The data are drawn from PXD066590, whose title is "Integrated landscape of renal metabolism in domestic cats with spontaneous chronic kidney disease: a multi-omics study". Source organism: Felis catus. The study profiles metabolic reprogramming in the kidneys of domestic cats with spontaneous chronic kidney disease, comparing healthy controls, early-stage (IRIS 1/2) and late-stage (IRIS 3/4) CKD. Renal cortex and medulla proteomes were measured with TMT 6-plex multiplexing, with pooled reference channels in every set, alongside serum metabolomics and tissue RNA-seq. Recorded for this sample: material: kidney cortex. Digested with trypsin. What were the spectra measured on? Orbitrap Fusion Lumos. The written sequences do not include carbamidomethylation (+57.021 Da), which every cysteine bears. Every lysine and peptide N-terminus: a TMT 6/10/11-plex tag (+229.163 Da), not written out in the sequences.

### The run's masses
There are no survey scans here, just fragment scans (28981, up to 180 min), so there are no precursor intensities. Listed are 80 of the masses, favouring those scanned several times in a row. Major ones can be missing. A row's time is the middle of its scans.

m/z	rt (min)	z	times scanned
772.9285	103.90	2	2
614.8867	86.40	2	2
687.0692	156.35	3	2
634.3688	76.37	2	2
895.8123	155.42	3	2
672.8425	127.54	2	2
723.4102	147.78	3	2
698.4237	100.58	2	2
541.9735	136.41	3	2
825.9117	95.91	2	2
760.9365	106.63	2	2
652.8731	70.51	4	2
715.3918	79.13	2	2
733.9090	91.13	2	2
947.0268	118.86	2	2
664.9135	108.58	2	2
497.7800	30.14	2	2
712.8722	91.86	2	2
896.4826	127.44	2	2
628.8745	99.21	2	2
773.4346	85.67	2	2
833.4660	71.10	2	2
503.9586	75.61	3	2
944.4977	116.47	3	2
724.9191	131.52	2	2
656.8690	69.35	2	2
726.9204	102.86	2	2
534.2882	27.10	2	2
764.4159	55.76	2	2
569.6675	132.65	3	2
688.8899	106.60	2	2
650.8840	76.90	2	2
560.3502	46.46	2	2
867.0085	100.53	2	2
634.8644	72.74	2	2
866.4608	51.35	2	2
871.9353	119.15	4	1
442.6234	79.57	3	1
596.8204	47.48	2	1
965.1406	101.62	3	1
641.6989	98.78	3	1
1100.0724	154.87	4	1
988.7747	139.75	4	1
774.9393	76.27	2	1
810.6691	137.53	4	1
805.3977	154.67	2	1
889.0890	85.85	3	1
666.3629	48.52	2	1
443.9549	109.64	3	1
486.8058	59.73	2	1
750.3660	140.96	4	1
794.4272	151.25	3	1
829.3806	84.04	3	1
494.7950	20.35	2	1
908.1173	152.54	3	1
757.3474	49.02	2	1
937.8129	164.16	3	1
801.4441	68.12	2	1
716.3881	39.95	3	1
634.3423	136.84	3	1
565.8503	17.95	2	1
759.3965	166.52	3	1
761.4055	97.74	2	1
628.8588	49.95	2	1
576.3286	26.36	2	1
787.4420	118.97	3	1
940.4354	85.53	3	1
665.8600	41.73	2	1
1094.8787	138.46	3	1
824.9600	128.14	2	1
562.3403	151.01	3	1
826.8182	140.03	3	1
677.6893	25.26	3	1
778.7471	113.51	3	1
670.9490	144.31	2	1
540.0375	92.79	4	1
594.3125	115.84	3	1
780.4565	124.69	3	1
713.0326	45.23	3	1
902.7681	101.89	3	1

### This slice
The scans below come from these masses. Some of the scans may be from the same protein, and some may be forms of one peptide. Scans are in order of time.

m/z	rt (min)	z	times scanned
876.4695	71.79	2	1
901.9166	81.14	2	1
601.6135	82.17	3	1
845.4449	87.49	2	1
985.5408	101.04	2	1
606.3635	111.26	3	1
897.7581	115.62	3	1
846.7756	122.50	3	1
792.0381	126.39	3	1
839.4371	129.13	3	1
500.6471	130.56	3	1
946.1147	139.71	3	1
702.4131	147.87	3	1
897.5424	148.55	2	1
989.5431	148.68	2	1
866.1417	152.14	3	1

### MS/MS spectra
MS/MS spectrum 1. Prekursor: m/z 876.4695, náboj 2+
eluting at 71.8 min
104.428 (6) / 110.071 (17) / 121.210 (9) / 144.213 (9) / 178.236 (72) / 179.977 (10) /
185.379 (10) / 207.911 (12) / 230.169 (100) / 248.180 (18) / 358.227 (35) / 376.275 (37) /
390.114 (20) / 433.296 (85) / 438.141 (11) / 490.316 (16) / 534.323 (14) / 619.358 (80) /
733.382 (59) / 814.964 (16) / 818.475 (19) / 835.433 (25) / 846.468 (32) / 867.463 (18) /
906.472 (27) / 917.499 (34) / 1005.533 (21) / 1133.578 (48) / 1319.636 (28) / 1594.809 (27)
Best match: QGFGNIATN(deam)ADGK 99%
Explained peaks: {"230.169": "tag ion", "358.227": "b1", "376.275": "y1", "433.296": "y2", "534.323": "a3", "619.358": "y4", "733.382": "b5", "818.475": "a6", "835.433": "y6", "846.468": "b6", "867.463": "precursor-H2O^2", "906.472": "y7", "917.499": "b7", "1133.578": "b9", "1319.636": "b11"}

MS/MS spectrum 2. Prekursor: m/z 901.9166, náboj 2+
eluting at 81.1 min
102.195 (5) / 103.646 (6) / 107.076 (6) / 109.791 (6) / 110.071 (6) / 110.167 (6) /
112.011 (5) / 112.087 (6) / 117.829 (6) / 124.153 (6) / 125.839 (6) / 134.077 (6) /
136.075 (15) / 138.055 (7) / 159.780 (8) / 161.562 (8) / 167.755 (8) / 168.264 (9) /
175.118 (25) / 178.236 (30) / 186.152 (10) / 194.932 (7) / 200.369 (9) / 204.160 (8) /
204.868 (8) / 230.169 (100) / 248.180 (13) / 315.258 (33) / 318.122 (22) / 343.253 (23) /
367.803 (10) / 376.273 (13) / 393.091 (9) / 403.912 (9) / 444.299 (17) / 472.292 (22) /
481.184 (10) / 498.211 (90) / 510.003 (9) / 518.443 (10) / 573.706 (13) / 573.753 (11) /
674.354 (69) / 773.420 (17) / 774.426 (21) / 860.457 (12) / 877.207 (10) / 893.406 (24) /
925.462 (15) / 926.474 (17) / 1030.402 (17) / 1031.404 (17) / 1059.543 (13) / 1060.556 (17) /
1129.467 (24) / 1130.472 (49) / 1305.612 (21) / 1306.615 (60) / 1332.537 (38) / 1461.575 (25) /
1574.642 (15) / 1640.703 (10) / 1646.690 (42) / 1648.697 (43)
Best match: LESDVSAQMDYCR 99%
Explained peaks: {"112.087": "imm(R-NH3)", "136.075": "imm(Y)", "175.118": "y1", "230.169": "tag ion", "315.258": "a1", "318.122": "y2-NH3", "343.253": "b1", "444.299": "a2", "472.292": "b2", "481.184": "y3-NH3", "498.211": "y3", "674.354": "b4", "773.420": "b5", "860.457": "b6", "893.406": "precursor-NH3^2", "1030.402": "y8", "1031.404": "y8 isotope", "1059.543": "b8", "1060.556": "b8 isotope", "1129.467": "y9", "1305.612": "b10"}

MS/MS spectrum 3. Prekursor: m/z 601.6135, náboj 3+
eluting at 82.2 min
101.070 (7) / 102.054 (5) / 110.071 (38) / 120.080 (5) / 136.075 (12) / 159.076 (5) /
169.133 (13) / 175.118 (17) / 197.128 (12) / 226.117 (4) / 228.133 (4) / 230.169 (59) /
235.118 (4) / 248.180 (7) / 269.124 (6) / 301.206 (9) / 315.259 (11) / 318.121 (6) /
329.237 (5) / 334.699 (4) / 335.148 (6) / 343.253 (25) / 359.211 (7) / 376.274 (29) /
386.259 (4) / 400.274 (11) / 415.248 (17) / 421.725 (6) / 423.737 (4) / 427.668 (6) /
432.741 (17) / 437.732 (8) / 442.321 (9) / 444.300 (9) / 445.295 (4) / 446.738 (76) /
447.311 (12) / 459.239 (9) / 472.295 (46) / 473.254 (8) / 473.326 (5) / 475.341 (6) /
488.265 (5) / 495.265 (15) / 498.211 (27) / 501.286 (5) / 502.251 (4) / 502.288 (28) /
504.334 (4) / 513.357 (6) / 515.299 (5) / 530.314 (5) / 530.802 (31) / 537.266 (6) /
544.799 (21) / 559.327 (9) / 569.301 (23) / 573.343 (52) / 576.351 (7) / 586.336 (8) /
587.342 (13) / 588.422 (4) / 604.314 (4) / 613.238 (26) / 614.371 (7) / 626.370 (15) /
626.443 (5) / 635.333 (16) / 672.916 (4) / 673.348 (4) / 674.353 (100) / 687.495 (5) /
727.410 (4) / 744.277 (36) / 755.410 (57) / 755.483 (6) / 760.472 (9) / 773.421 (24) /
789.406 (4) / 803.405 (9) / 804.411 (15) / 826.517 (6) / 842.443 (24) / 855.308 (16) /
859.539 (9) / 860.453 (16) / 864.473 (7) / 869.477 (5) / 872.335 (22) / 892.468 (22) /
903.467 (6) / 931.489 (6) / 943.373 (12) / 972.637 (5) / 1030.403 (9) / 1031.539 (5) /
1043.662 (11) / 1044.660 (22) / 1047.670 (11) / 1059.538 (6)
The same neutral mass as scan 2, at another charge. Shared peaks include scan 2's b2, b4, b5, b6, b8, y1, y3 and y8.
Best match: LESDVSAQMDYCR 99%
Explained peaks: {"101.070": "imm(Q)", "102.054": "imm(E)", "136.075": "imm(Y)", "175.118": "y1", "230.169": "tag ion", "315.259": "a1", "318.121": "y2-NH3", "335.148": "y2", "343.253": "b1", "427.668": "y6-H2O^2", "444.300": "a2", "472.295": "b2", "498.211": "y3", "559.327": "b3", "613.238": "y4", "674.353": "b4", "744.277": "y5", "755.410": "b5-H2O", "773.421": "b5", "842.443": "b6-H2O", "855.308": "y6-NH3", "860.453": "b6", "872.335": "y6", "931.489": "b7", "943.373": "y7", "1030.403": "y8", "1059.538": "b8"}

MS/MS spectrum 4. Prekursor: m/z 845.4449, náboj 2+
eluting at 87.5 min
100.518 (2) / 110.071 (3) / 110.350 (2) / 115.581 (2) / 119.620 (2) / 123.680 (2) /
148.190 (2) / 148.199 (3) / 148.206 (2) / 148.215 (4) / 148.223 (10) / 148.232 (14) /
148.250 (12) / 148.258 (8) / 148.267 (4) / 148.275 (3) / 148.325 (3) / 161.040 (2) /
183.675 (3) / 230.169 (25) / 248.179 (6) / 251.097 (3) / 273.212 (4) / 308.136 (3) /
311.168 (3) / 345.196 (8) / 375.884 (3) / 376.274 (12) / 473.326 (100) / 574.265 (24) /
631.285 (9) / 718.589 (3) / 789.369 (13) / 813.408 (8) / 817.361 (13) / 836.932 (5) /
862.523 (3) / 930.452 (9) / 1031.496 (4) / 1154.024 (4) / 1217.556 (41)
Best match: DNDGWITADPK 99%
Explained peaks: {"230.169": "tag ion", "345.196": "b1", "376.274": "y1", "473.326": "y2", "574.265": "b3", "631.285": "b4", "789.369": "a5", "817.361": "b5", "836.932": "precursor-NH3^2", "930.452": "b6", "1031.496": "b7", "1217.556": "b9"}

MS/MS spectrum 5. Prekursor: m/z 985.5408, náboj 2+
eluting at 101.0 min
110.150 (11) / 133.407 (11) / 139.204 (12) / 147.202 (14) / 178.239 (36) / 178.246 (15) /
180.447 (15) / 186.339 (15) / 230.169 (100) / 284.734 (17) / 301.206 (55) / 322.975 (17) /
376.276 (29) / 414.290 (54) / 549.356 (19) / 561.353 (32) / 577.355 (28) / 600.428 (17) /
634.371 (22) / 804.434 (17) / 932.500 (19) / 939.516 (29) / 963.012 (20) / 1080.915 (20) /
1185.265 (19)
Best match: ALYGGFTVQNEANK 99%
Explained peaks: {"230.169": "tag ion", "301.206": "b1", "376.276": "y1", "414.290": "b2", "549.356": "a3", "561.353": "y3", "577.355": "b3", "634.371": "b4", "804.434": "y5", "932.500": "y6", "939.516": "b7"}

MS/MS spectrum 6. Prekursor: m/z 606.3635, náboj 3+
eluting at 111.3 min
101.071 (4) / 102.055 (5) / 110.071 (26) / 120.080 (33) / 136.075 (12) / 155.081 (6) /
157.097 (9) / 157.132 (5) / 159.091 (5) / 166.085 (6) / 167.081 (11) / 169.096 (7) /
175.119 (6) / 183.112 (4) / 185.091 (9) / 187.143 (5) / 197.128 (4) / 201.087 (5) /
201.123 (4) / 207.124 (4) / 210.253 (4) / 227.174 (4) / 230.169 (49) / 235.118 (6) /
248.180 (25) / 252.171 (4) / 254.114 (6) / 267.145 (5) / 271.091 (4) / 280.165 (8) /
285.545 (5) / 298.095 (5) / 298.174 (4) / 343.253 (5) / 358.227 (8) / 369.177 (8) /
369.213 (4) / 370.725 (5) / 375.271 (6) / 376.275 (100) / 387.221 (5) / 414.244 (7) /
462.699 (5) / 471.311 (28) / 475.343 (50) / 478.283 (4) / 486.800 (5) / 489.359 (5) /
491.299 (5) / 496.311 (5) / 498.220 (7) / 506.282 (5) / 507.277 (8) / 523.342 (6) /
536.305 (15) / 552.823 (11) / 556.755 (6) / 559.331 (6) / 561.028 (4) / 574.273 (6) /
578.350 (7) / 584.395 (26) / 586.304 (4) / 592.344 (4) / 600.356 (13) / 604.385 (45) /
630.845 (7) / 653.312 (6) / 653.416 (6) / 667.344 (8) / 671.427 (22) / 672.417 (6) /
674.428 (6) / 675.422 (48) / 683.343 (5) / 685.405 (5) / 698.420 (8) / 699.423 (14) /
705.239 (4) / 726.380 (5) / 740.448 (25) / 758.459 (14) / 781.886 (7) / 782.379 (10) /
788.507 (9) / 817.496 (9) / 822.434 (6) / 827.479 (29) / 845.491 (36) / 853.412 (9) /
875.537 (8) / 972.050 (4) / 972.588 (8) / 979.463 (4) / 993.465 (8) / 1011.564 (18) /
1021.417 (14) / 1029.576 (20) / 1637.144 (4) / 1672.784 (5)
Best match: GAILSSSPSLAEVK 99%
Explained peaks: {"102.055": "imm(E)", "157.097": "int. SP-CO", "167.081": "int. SP-H2O", "183.112": "int. LS-H2O", "185.091": "int. SP", "201.087": "int. AE", "201.123": "int. LS", "227.174": "int. IL", "230.169": "tag ion", "280.165": "int. PSL-H2O", "298.174": "int. PSL", "358.227": "b2", "369.213": "int. PSLA", "376.275": "y1", "471.311": "b3", "475.343": "y2", "478.283": "y7-NH3^2", "486.800": "y7^2", "584.395": "b4", "600.356": "precursor-H2O^3", "604.385": "y3", "653.416": "b5-H2O", "671.427": "b5", "675.422": "y4", "740.448": "b6-H2O", "758.459": "b6", "788.507": "y5", "817.496": "a7", "827.479": "b7-H2O", "845.491": "b7", "875.537": "y6", "972.588": "y7", "1011.564": "b9-H2O", "1029.576": "b9"}

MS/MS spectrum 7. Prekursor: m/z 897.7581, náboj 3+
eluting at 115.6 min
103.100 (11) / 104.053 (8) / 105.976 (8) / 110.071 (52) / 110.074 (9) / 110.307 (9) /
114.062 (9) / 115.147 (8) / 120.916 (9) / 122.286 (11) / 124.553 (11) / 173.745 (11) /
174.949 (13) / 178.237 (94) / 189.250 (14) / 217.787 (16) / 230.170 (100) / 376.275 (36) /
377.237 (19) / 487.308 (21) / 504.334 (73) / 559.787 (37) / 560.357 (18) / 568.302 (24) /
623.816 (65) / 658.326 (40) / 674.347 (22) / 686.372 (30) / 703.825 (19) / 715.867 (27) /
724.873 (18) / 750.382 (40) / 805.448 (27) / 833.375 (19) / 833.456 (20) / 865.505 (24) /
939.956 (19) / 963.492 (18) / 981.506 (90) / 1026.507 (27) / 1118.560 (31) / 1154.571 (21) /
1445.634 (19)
Best match: FLSSSTEHQCMQEFMDQK 99%
Explained peaks: {"104.053": "imm(M)", "110.071": "imm(H)", "230.170": "tag ion", "376.275": "y1", "377.237": "b1", "487.308": "y2-NH3", "504.334": "y2", "559.787": "b8^2", "623.816": "b9^2", "703.825": "b10^2", "833.375": "b12^2", "963.492": "b7-H2O", "981.506": "b7", "1026.507": "y6", "1118.560": "b8", "1154.571": "y7", "1445.634": "y9"}

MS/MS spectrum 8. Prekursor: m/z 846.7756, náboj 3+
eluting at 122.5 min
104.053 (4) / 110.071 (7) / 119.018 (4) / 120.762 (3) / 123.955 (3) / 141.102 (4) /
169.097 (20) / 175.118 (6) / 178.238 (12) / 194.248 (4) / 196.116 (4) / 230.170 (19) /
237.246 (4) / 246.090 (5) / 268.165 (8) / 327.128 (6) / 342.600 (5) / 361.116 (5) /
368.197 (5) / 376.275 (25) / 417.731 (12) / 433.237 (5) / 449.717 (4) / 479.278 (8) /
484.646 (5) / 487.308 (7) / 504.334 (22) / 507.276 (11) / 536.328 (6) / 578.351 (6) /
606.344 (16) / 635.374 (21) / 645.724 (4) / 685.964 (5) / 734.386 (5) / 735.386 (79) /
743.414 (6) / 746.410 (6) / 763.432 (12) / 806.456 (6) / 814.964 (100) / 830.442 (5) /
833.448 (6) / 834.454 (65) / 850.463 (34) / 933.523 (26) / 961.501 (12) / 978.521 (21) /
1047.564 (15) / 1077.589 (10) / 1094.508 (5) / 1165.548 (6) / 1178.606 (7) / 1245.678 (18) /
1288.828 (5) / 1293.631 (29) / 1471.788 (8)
Best match: GGYVEVVNMDPAVQSQMQK 99%
Explained peaks: {"104.053": "imm(M)", "141.102": "int. PA-CO", "169.097": "int. PA", "230.170": "tag ion", "246.090": "int. NM", "268.165": "int. PAV", "361.116": "int. NMD", "376.275": "y1", "479.278": "a3", "487.308": "y2-NH3", "504.334": "y2", "507.276": "b3", "578.351": "a4", "606.344": "b4", "635.374": "y3", "735.386": "b5", "746.410": "y4-NH3", "763.432": "y4", "806.456": "a6", "834.454": "b6", "850.463": "y5", "933.523": "b7", "961.501": "y6-NH3", "978.521": "y6", "1047.564": "b8", "1077.589": "y7", "1178.606": "b9", "1245.678": "y9", "1293.631": "b10"}

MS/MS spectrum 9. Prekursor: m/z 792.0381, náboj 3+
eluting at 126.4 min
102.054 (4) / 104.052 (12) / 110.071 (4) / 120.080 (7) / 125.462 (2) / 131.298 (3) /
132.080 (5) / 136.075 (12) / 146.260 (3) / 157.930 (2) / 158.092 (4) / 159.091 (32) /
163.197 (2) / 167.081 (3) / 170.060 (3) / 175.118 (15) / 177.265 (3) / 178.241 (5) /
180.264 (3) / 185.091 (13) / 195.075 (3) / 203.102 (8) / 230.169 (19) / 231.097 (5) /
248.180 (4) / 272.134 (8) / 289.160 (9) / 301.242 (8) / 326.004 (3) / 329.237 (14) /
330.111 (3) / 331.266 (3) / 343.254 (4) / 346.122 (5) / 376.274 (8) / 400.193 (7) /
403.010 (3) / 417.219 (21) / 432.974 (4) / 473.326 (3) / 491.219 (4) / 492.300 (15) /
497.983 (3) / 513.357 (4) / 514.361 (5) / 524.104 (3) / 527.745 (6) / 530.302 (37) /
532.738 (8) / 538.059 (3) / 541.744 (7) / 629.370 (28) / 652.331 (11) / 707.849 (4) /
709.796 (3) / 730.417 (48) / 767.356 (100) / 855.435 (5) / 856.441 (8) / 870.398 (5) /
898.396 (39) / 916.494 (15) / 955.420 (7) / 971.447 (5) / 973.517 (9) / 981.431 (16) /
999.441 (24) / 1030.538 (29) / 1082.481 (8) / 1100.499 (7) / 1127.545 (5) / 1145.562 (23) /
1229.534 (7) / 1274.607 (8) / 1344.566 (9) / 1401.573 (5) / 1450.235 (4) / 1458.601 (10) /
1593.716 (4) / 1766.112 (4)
Best match: VYCDMTTEN(deam)GGWTVIQNR 99%
Explained peaks: {"102.054": "imm(E)", "104.052": "imm(M)", "136.075": "imm(Y)", "158.092": "y1-NH3", "159.091": "imm(W)", "175.118": "y1", "185.091": "int. TT-H2O", "203.102": "int. TT", "230.169": "tag ion", "231.097": "int. TE", "272.134": "y2-NH3", "289.160": "y2", "301.242": "a1", "329.237": "b1", "346.122": "int. TEN(deam)", "400.193": "y3-NH3", "417.219": "y3", "492.300": "b2", "530.302": "y4", "629.370": "y5", "652.331": "b3", "730.417": "y6", "767.356": "b4", "870.398": "a5", "898.396": "b5", "916.494": "y7", "971.447": "a6", "973.517": "y8", "981.431": "b6-H2O", "999.441": "b6", "1030.538": "y9", "1082.481": "b7-H2O", "1100.499": "b7", "1127.545": "y10-H2O", "1145.562": "y10", "1229.534": "b8", "1274.607": "y11", "1344.566": "b9", "1401.573": "b10", "1458.601": "b11"}

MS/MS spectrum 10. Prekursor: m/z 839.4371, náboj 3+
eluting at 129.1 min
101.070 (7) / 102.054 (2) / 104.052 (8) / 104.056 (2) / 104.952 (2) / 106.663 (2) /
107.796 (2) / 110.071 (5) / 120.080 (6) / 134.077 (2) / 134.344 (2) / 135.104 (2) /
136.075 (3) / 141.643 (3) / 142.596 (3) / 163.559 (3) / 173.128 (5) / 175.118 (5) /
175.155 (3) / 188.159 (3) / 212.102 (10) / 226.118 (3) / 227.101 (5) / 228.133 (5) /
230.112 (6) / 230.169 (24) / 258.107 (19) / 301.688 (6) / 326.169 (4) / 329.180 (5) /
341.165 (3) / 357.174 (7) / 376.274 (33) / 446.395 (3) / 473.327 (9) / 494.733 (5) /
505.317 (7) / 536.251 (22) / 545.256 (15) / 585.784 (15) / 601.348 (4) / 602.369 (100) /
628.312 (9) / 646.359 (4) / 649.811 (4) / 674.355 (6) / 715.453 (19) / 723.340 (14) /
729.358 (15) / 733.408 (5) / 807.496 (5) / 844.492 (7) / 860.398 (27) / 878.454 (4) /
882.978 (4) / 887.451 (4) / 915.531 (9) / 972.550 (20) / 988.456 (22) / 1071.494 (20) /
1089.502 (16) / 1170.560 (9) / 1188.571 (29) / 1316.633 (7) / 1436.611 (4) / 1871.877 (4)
Best match: GPEDTMQTVQEVGAEIPEK 99%
Explained peaks: {"101.070": "imm(Q)", "102.054": "imm(E)", "104.052": "imm(M)", "212.102": "int. QT-H2O", "227.101": "int. PE", "228.133": "int. VQ", "230.112": "int. QT", "230.169": "tag ion", "258.107": "int. QE", "301.688": "y3^2", "329.180": "int. QTV", "357.174": "int. VQE", "376.274": "y1", "505.317": "y2", "602.369": "y3", "628.312": "b4", "715.453": "y4", "729.358": "b5", "844.492": "y5", "860.398": "b6", "915.531": "y6", "972.550": "y7", "988.456": "b7", "1071.494": "b8-H2O", "1089.502": "b8", "1170.560": "b9-H2O", "1188.571": "b9", "1316.633": "b10"}

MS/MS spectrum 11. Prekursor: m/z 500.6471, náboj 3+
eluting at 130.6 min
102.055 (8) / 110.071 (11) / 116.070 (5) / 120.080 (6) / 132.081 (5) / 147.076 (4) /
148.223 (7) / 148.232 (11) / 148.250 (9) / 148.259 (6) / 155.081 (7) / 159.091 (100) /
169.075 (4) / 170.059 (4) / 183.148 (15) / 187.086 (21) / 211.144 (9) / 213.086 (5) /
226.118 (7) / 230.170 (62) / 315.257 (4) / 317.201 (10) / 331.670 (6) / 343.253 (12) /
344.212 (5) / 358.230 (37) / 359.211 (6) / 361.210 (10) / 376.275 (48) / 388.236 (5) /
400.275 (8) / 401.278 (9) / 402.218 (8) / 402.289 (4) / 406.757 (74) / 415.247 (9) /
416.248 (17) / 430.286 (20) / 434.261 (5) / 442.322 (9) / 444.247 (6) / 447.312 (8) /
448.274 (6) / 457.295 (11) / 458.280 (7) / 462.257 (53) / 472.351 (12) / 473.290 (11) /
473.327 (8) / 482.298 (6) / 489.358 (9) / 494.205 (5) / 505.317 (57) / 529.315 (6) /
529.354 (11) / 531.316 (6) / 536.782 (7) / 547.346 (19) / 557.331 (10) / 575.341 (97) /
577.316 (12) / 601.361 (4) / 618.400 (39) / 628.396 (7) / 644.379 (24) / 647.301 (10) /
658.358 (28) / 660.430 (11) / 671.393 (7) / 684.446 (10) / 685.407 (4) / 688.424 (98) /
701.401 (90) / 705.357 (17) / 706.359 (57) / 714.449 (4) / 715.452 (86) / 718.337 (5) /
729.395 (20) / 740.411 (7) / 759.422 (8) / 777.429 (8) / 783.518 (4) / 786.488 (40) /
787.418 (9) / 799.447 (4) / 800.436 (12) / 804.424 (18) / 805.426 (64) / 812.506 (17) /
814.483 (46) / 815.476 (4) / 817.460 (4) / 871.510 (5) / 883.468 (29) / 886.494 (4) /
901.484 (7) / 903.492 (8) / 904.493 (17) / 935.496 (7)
Best match: MTILPPLEK 99%
Explained peaks: {"102.055": "imm(E)", "230.170": "tag ion", "358.230": "y4^2", "361.210": "b1", "376.275": "y1", "406.757": "y5^2", "434.261": "a2", "444.247": "b2-H2O", "462.257": "b2", "505.317": "y2", "547.346": "a3", "557.331": "b3-H2O", "575.341": "b3", "618.400": "y3", "660.430": "a4", "688.424": "b4", "715.452": "y4", "812.506": "y5"}

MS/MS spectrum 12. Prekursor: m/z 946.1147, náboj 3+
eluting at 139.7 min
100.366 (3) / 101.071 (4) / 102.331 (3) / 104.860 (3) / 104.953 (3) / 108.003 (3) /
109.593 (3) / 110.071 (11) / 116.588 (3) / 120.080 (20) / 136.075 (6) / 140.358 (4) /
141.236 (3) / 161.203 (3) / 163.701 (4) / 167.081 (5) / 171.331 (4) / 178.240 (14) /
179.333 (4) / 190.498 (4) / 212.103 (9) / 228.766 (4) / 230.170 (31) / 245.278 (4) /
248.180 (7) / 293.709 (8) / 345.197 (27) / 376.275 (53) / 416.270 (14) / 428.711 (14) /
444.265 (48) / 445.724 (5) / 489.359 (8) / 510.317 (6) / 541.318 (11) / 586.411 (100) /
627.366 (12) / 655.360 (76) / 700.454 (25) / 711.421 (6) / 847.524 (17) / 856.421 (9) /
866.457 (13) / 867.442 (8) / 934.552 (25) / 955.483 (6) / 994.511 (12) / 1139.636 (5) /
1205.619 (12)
Best match: DVPNPNQDDDDDEGFSFNPLK 99%
Explained peaks: {"101.071": "imm(Q)", "120.080": "imm(F)", "212.103": "int. PN", "230.170": "tag ion", "293.709": "y3^2", "345.197": "b1", "376.275": "y1", "416.270": "a2", "444.265": "b2", "489.359": "y2", "541.318": "b3", "586.411": "y3", "627.366": "a4", "655.360": "b4", "700.454": "y4", "847.524": "y5", "866.457": "b6", "934.552": "y6", "994.511": "b7"}

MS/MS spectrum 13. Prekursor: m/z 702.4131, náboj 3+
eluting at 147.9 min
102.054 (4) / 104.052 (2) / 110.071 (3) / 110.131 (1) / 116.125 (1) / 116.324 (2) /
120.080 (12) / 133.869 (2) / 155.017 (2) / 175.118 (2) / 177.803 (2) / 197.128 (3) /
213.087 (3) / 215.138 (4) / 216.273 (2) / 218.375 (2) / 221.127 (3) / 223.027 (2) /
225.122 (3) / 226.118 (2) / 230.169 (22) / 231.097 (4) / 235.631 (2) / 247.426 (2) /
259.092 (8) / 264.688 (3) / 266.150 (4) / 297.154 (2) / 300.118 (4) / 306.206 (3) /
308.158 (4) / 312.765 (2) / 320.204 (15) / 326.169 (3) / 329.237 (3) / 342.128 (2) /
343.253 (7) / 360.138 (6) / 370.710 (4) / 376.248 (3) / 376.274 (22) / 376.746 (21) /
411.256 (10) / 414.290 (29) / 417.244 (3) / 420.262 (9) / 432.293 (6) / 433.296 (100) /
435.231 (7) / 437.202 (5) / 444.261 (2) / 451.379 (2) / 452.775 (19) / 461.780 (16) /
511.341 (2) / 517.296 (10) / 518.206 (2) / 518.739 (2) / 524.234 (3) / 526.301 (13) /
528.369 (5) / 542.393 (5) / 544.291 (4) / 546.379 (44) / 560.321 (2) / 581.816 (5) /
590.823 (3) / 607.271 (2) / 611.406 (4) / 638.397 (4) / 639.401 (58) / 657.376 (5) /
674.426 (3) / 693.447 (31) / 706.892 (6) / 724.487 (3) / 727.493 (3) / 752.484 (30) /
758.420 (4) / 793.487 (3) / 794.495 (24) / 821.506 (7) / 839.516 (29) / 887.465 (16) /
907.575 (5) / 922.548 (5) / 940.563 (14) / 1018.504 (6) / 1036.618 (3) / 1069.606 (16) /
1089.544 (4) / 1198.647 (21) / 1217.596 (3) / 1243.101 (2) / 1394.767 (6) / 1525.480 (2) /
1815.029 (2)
Best match: IAPQLSTEELTFLGK 99%
Explained peaks: {"102.054": "imm(E)", "120.080": "imm(F)", "197.128": "int. LT-H2O", "213.087": "int. TE-H2O", "215.138": "int. LT", "226.118": "int. PQ", "230.169": "tag ion", "231.097": "int. TE", "259.092": "int. EE", "297.154": "int. APQ", "342.128": "int. TEE-H2O", "343.253": "b1", "360.138": "int. TEE", "376.274": "y1", "414.290": "b2", "433.296": "y2", "511.341": "b3", "528.369": "y3-H2O", "546.379": "y3", "611.406": "a4", "639.401": "b4", "693.447": "y4", "724.487": "a5", "752.484": "b5", "794.495": "y5", "821.506": "b6-H2O", "839.516": "b6", "907.575": "y6", "922.548": "b7-H2O", "940.563": "b7", "1036.618": "y7", "1069.606": "b8", "1198.647": "b9", "1394.767": "b11-H2O"}

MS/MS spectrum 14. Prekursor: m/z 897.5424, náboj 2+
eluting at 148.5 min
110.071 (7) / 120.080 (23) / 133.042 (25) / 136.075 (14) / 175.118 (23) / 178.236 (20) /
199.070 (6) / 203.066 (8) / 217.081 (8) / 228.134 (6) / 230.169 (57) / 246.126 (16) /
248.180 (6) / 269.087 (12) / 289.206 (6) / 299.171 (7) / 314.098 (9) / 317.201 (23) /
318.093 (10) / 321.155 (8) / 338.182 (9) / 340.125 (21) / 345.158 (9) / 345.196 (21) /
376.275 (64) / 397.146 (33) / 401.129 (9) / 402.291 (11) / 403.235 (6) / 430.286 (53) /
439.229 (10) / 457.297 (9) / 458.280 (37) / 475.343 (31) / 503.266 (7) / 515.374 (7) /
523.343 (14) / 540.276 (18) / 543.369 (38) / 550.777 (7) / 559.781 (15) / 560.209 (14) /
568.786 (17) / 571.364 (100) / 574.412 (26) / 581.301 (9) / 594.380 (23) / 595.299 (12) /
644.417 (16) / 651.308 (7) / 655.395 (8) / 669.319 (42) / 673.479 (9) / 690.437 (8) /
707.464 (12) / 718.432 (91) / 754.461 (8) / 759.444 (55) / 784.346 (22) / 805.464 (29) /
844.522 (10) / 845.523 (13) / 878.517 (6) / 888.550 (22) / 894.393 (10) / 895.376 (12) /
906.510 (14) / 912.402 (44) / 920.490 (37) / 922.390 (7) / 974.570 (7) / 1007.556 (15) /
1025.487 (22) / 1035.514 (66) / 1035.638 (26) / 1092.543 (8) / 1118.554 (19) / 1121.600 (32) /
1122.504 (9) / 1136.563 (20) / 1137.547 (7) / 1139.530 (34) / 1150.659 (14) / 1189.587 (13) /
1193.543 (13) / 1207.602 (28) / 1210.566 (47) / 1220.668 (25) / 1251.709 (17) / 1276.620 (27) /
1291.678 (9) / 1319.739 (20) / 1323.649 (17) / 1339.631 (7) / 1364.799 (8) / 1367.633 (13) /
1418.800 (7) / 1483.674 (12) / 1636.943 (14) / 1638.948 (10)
Best match: SLLTDFTNVVVK 99%
Explained peaks: {"120.080": "imm(F)", "230.169": "tag ion", "289.206": "a1", "317.201": "b1", "376.275": "y1", "402.291": "a2", "430.286": "b2", "475.343": "y2", "515.374": "a3", "543.369": "b3", "574.412": "y3", "644.417": "b4", "673.479": "y4", "759.444": "b5", "878.517": "a6", "906.510": "b6", "1007.556": "b7", "1035.638": "y7", "1121.600": "b8", "1150.659": "y8", "1220.668": "b9", "1251.709": "y9", "1319.739": "b10", "1364.799": "y10", "1418.800": "b11"}

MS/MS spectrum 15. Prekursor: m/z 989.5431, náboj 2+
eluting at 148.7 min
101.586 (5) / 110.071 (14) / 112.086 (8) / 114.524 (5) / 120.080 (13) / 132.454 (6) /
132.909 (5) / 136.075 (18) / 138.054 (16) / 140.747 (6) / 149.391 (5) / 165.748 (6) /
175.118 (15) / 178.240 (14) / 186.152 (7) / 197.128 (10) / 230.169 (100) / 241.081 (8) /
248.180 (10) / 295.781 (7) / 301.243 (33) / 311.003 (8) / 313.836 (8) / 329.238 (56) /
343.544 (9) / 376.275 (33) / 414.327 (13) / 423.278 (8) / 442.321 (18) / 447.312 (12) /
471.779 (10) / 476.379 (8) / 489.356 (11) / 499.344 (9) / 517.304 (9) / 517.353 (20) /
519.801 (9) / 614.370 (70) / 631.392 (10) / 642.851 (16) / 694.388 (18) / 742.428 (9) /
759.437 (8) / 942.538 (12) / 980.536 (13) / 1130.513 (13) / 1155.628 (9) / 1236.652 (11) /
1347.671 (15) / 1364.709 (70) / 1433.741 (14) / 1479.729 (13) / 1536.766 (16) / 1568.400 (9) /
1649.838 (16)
Best match: VIGN(deam)QSLVNELAFTSR 99%
Explained peaks: {"112.086": "imm(R-NH3)", "120.080": "imm(F)", "175.118": "y1", "230.169": "tag ion", "301.243": "a1", "329.238": "b1", "414.327": "a2", "442.321": "b2", "499.344": "b3", "614.370": "b4", "694.388": "y6", "742.428": "b5", "942.538": "b7", "980.536": "precursor-H2O^2", "1236.652": "y11", "1347.671": "y12-NH3", "1364.709": "y12", "1479.729": "y13", "1536.766": "y14", "1649.838": "y15"}

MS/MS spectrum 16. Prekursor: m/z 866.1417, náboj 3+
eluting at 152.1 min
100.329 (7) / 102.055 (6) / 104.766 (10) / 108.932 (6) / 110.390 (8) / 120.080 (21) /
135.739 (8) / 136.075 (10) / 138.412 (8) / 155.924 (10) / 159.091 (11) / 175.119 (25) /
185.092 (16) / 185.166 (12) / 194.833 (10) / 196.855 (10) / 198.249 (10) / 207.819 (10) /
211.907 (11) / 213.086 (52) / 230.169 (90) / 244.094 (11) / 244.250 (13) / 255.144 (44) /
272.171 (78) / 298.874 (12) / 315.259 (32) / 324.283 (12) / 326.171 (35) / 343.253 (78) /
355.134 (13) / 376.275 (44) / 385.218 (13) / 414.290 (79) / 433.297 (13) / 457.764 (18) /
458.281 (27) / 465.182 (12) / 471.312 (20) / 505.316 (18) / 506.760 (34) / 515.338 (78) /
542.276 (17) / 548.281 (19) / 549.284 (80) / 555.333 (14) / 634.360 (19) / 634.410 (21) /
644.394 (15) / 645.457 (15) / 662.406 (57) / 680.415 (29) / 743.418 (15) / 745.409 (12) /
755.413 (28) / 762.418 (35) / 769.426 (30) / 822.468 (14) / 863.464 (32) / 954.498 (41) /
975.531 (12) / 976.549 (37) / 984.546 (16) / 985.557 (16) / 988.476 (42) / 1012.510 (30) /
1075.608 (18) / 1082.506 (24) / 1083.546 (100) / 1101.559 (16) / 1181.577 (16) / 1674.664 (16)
Best match: LPDVDADGAPDLLVLTQEEK 99%
Explained peaks: {"102.055": "imm(E)", "230.169": "tag ion", "244.094": "int. ADG", "315.259": "a1", "326.171": "int. PDL", "343.253": "b1", "376.275": "y1", "505.316": "y2", "555.333": "b3", "634.360": "y3", "762.418": "y4", "769.426": "b5", "863.464": "y5", "976.549": "y6", "1012.510": "b8", "1075.608": "y7", "1083.546": "b9"}

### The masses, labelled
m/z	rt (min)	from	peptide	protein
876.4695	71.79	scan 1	QGFGNIATN(deam)ADGK	FGB
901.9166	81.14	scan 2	LESDVSAQMDYCR	FGB
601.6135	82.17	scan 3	LESDVSAQMDYCR	FGB
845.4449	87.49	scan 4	DNDGWITADPK	FGB
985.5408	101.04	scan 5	ALYGGFTVQNEANK	FGB
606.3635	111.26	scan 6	GAILSSSPSLAEVK	HDAC6
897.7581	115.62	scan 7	FLSSSTEHQCMQEFMDQK	HNMT
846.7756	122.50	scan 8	GGYVEVVNMDPAVQSQMQK	GPT
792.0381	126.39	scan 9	VYCDMTTEN(deam)GGWTVIQNR	FGB
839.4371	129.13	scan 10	GPEDTMQTVQEVGAEIPEK	AKAP12
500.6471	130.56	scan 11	MTILPPLEK	GPT
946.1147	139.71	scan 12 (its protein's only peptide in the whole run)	DVPNPNQDDDDDEGFSFNPLK	NCBP1 (rests on one peptide)
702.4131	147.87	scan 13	IAPQLSTEELTFLGK	AFM
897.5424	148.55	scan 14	SLLTDFTNVVVK	AFM
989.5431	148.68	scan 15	VIGN(deam)QSLVNELAFTSR	ECH1
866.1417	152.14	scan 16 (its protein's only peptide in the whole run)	LPDVDADGAPDLLVLTQEEK	FAM234A (rests on one peptide)

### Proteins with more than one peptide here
- Scans 1, 2, 3, 4, 5 and 9: 5 peptides of Fibrinogen beta chain (FGB, A0ABI7Z0Z5). These scans cover residues 252-264, 308-325, 341-353, 394-407 and 451-461 of its 531 residues.
- Scans 8 and 11: 2 peptides of alanine transaminase (GPT, A0ABI7VSH9). These scans cover residues 324-342 and 529-537 of its 557 residues.
- Scans 13 and 14: 2 peptides of Albumin domain-containing protein (AFM, A0ABI7XHI1). These scans cover residues 438-452 and 568-579 of its 601 residues.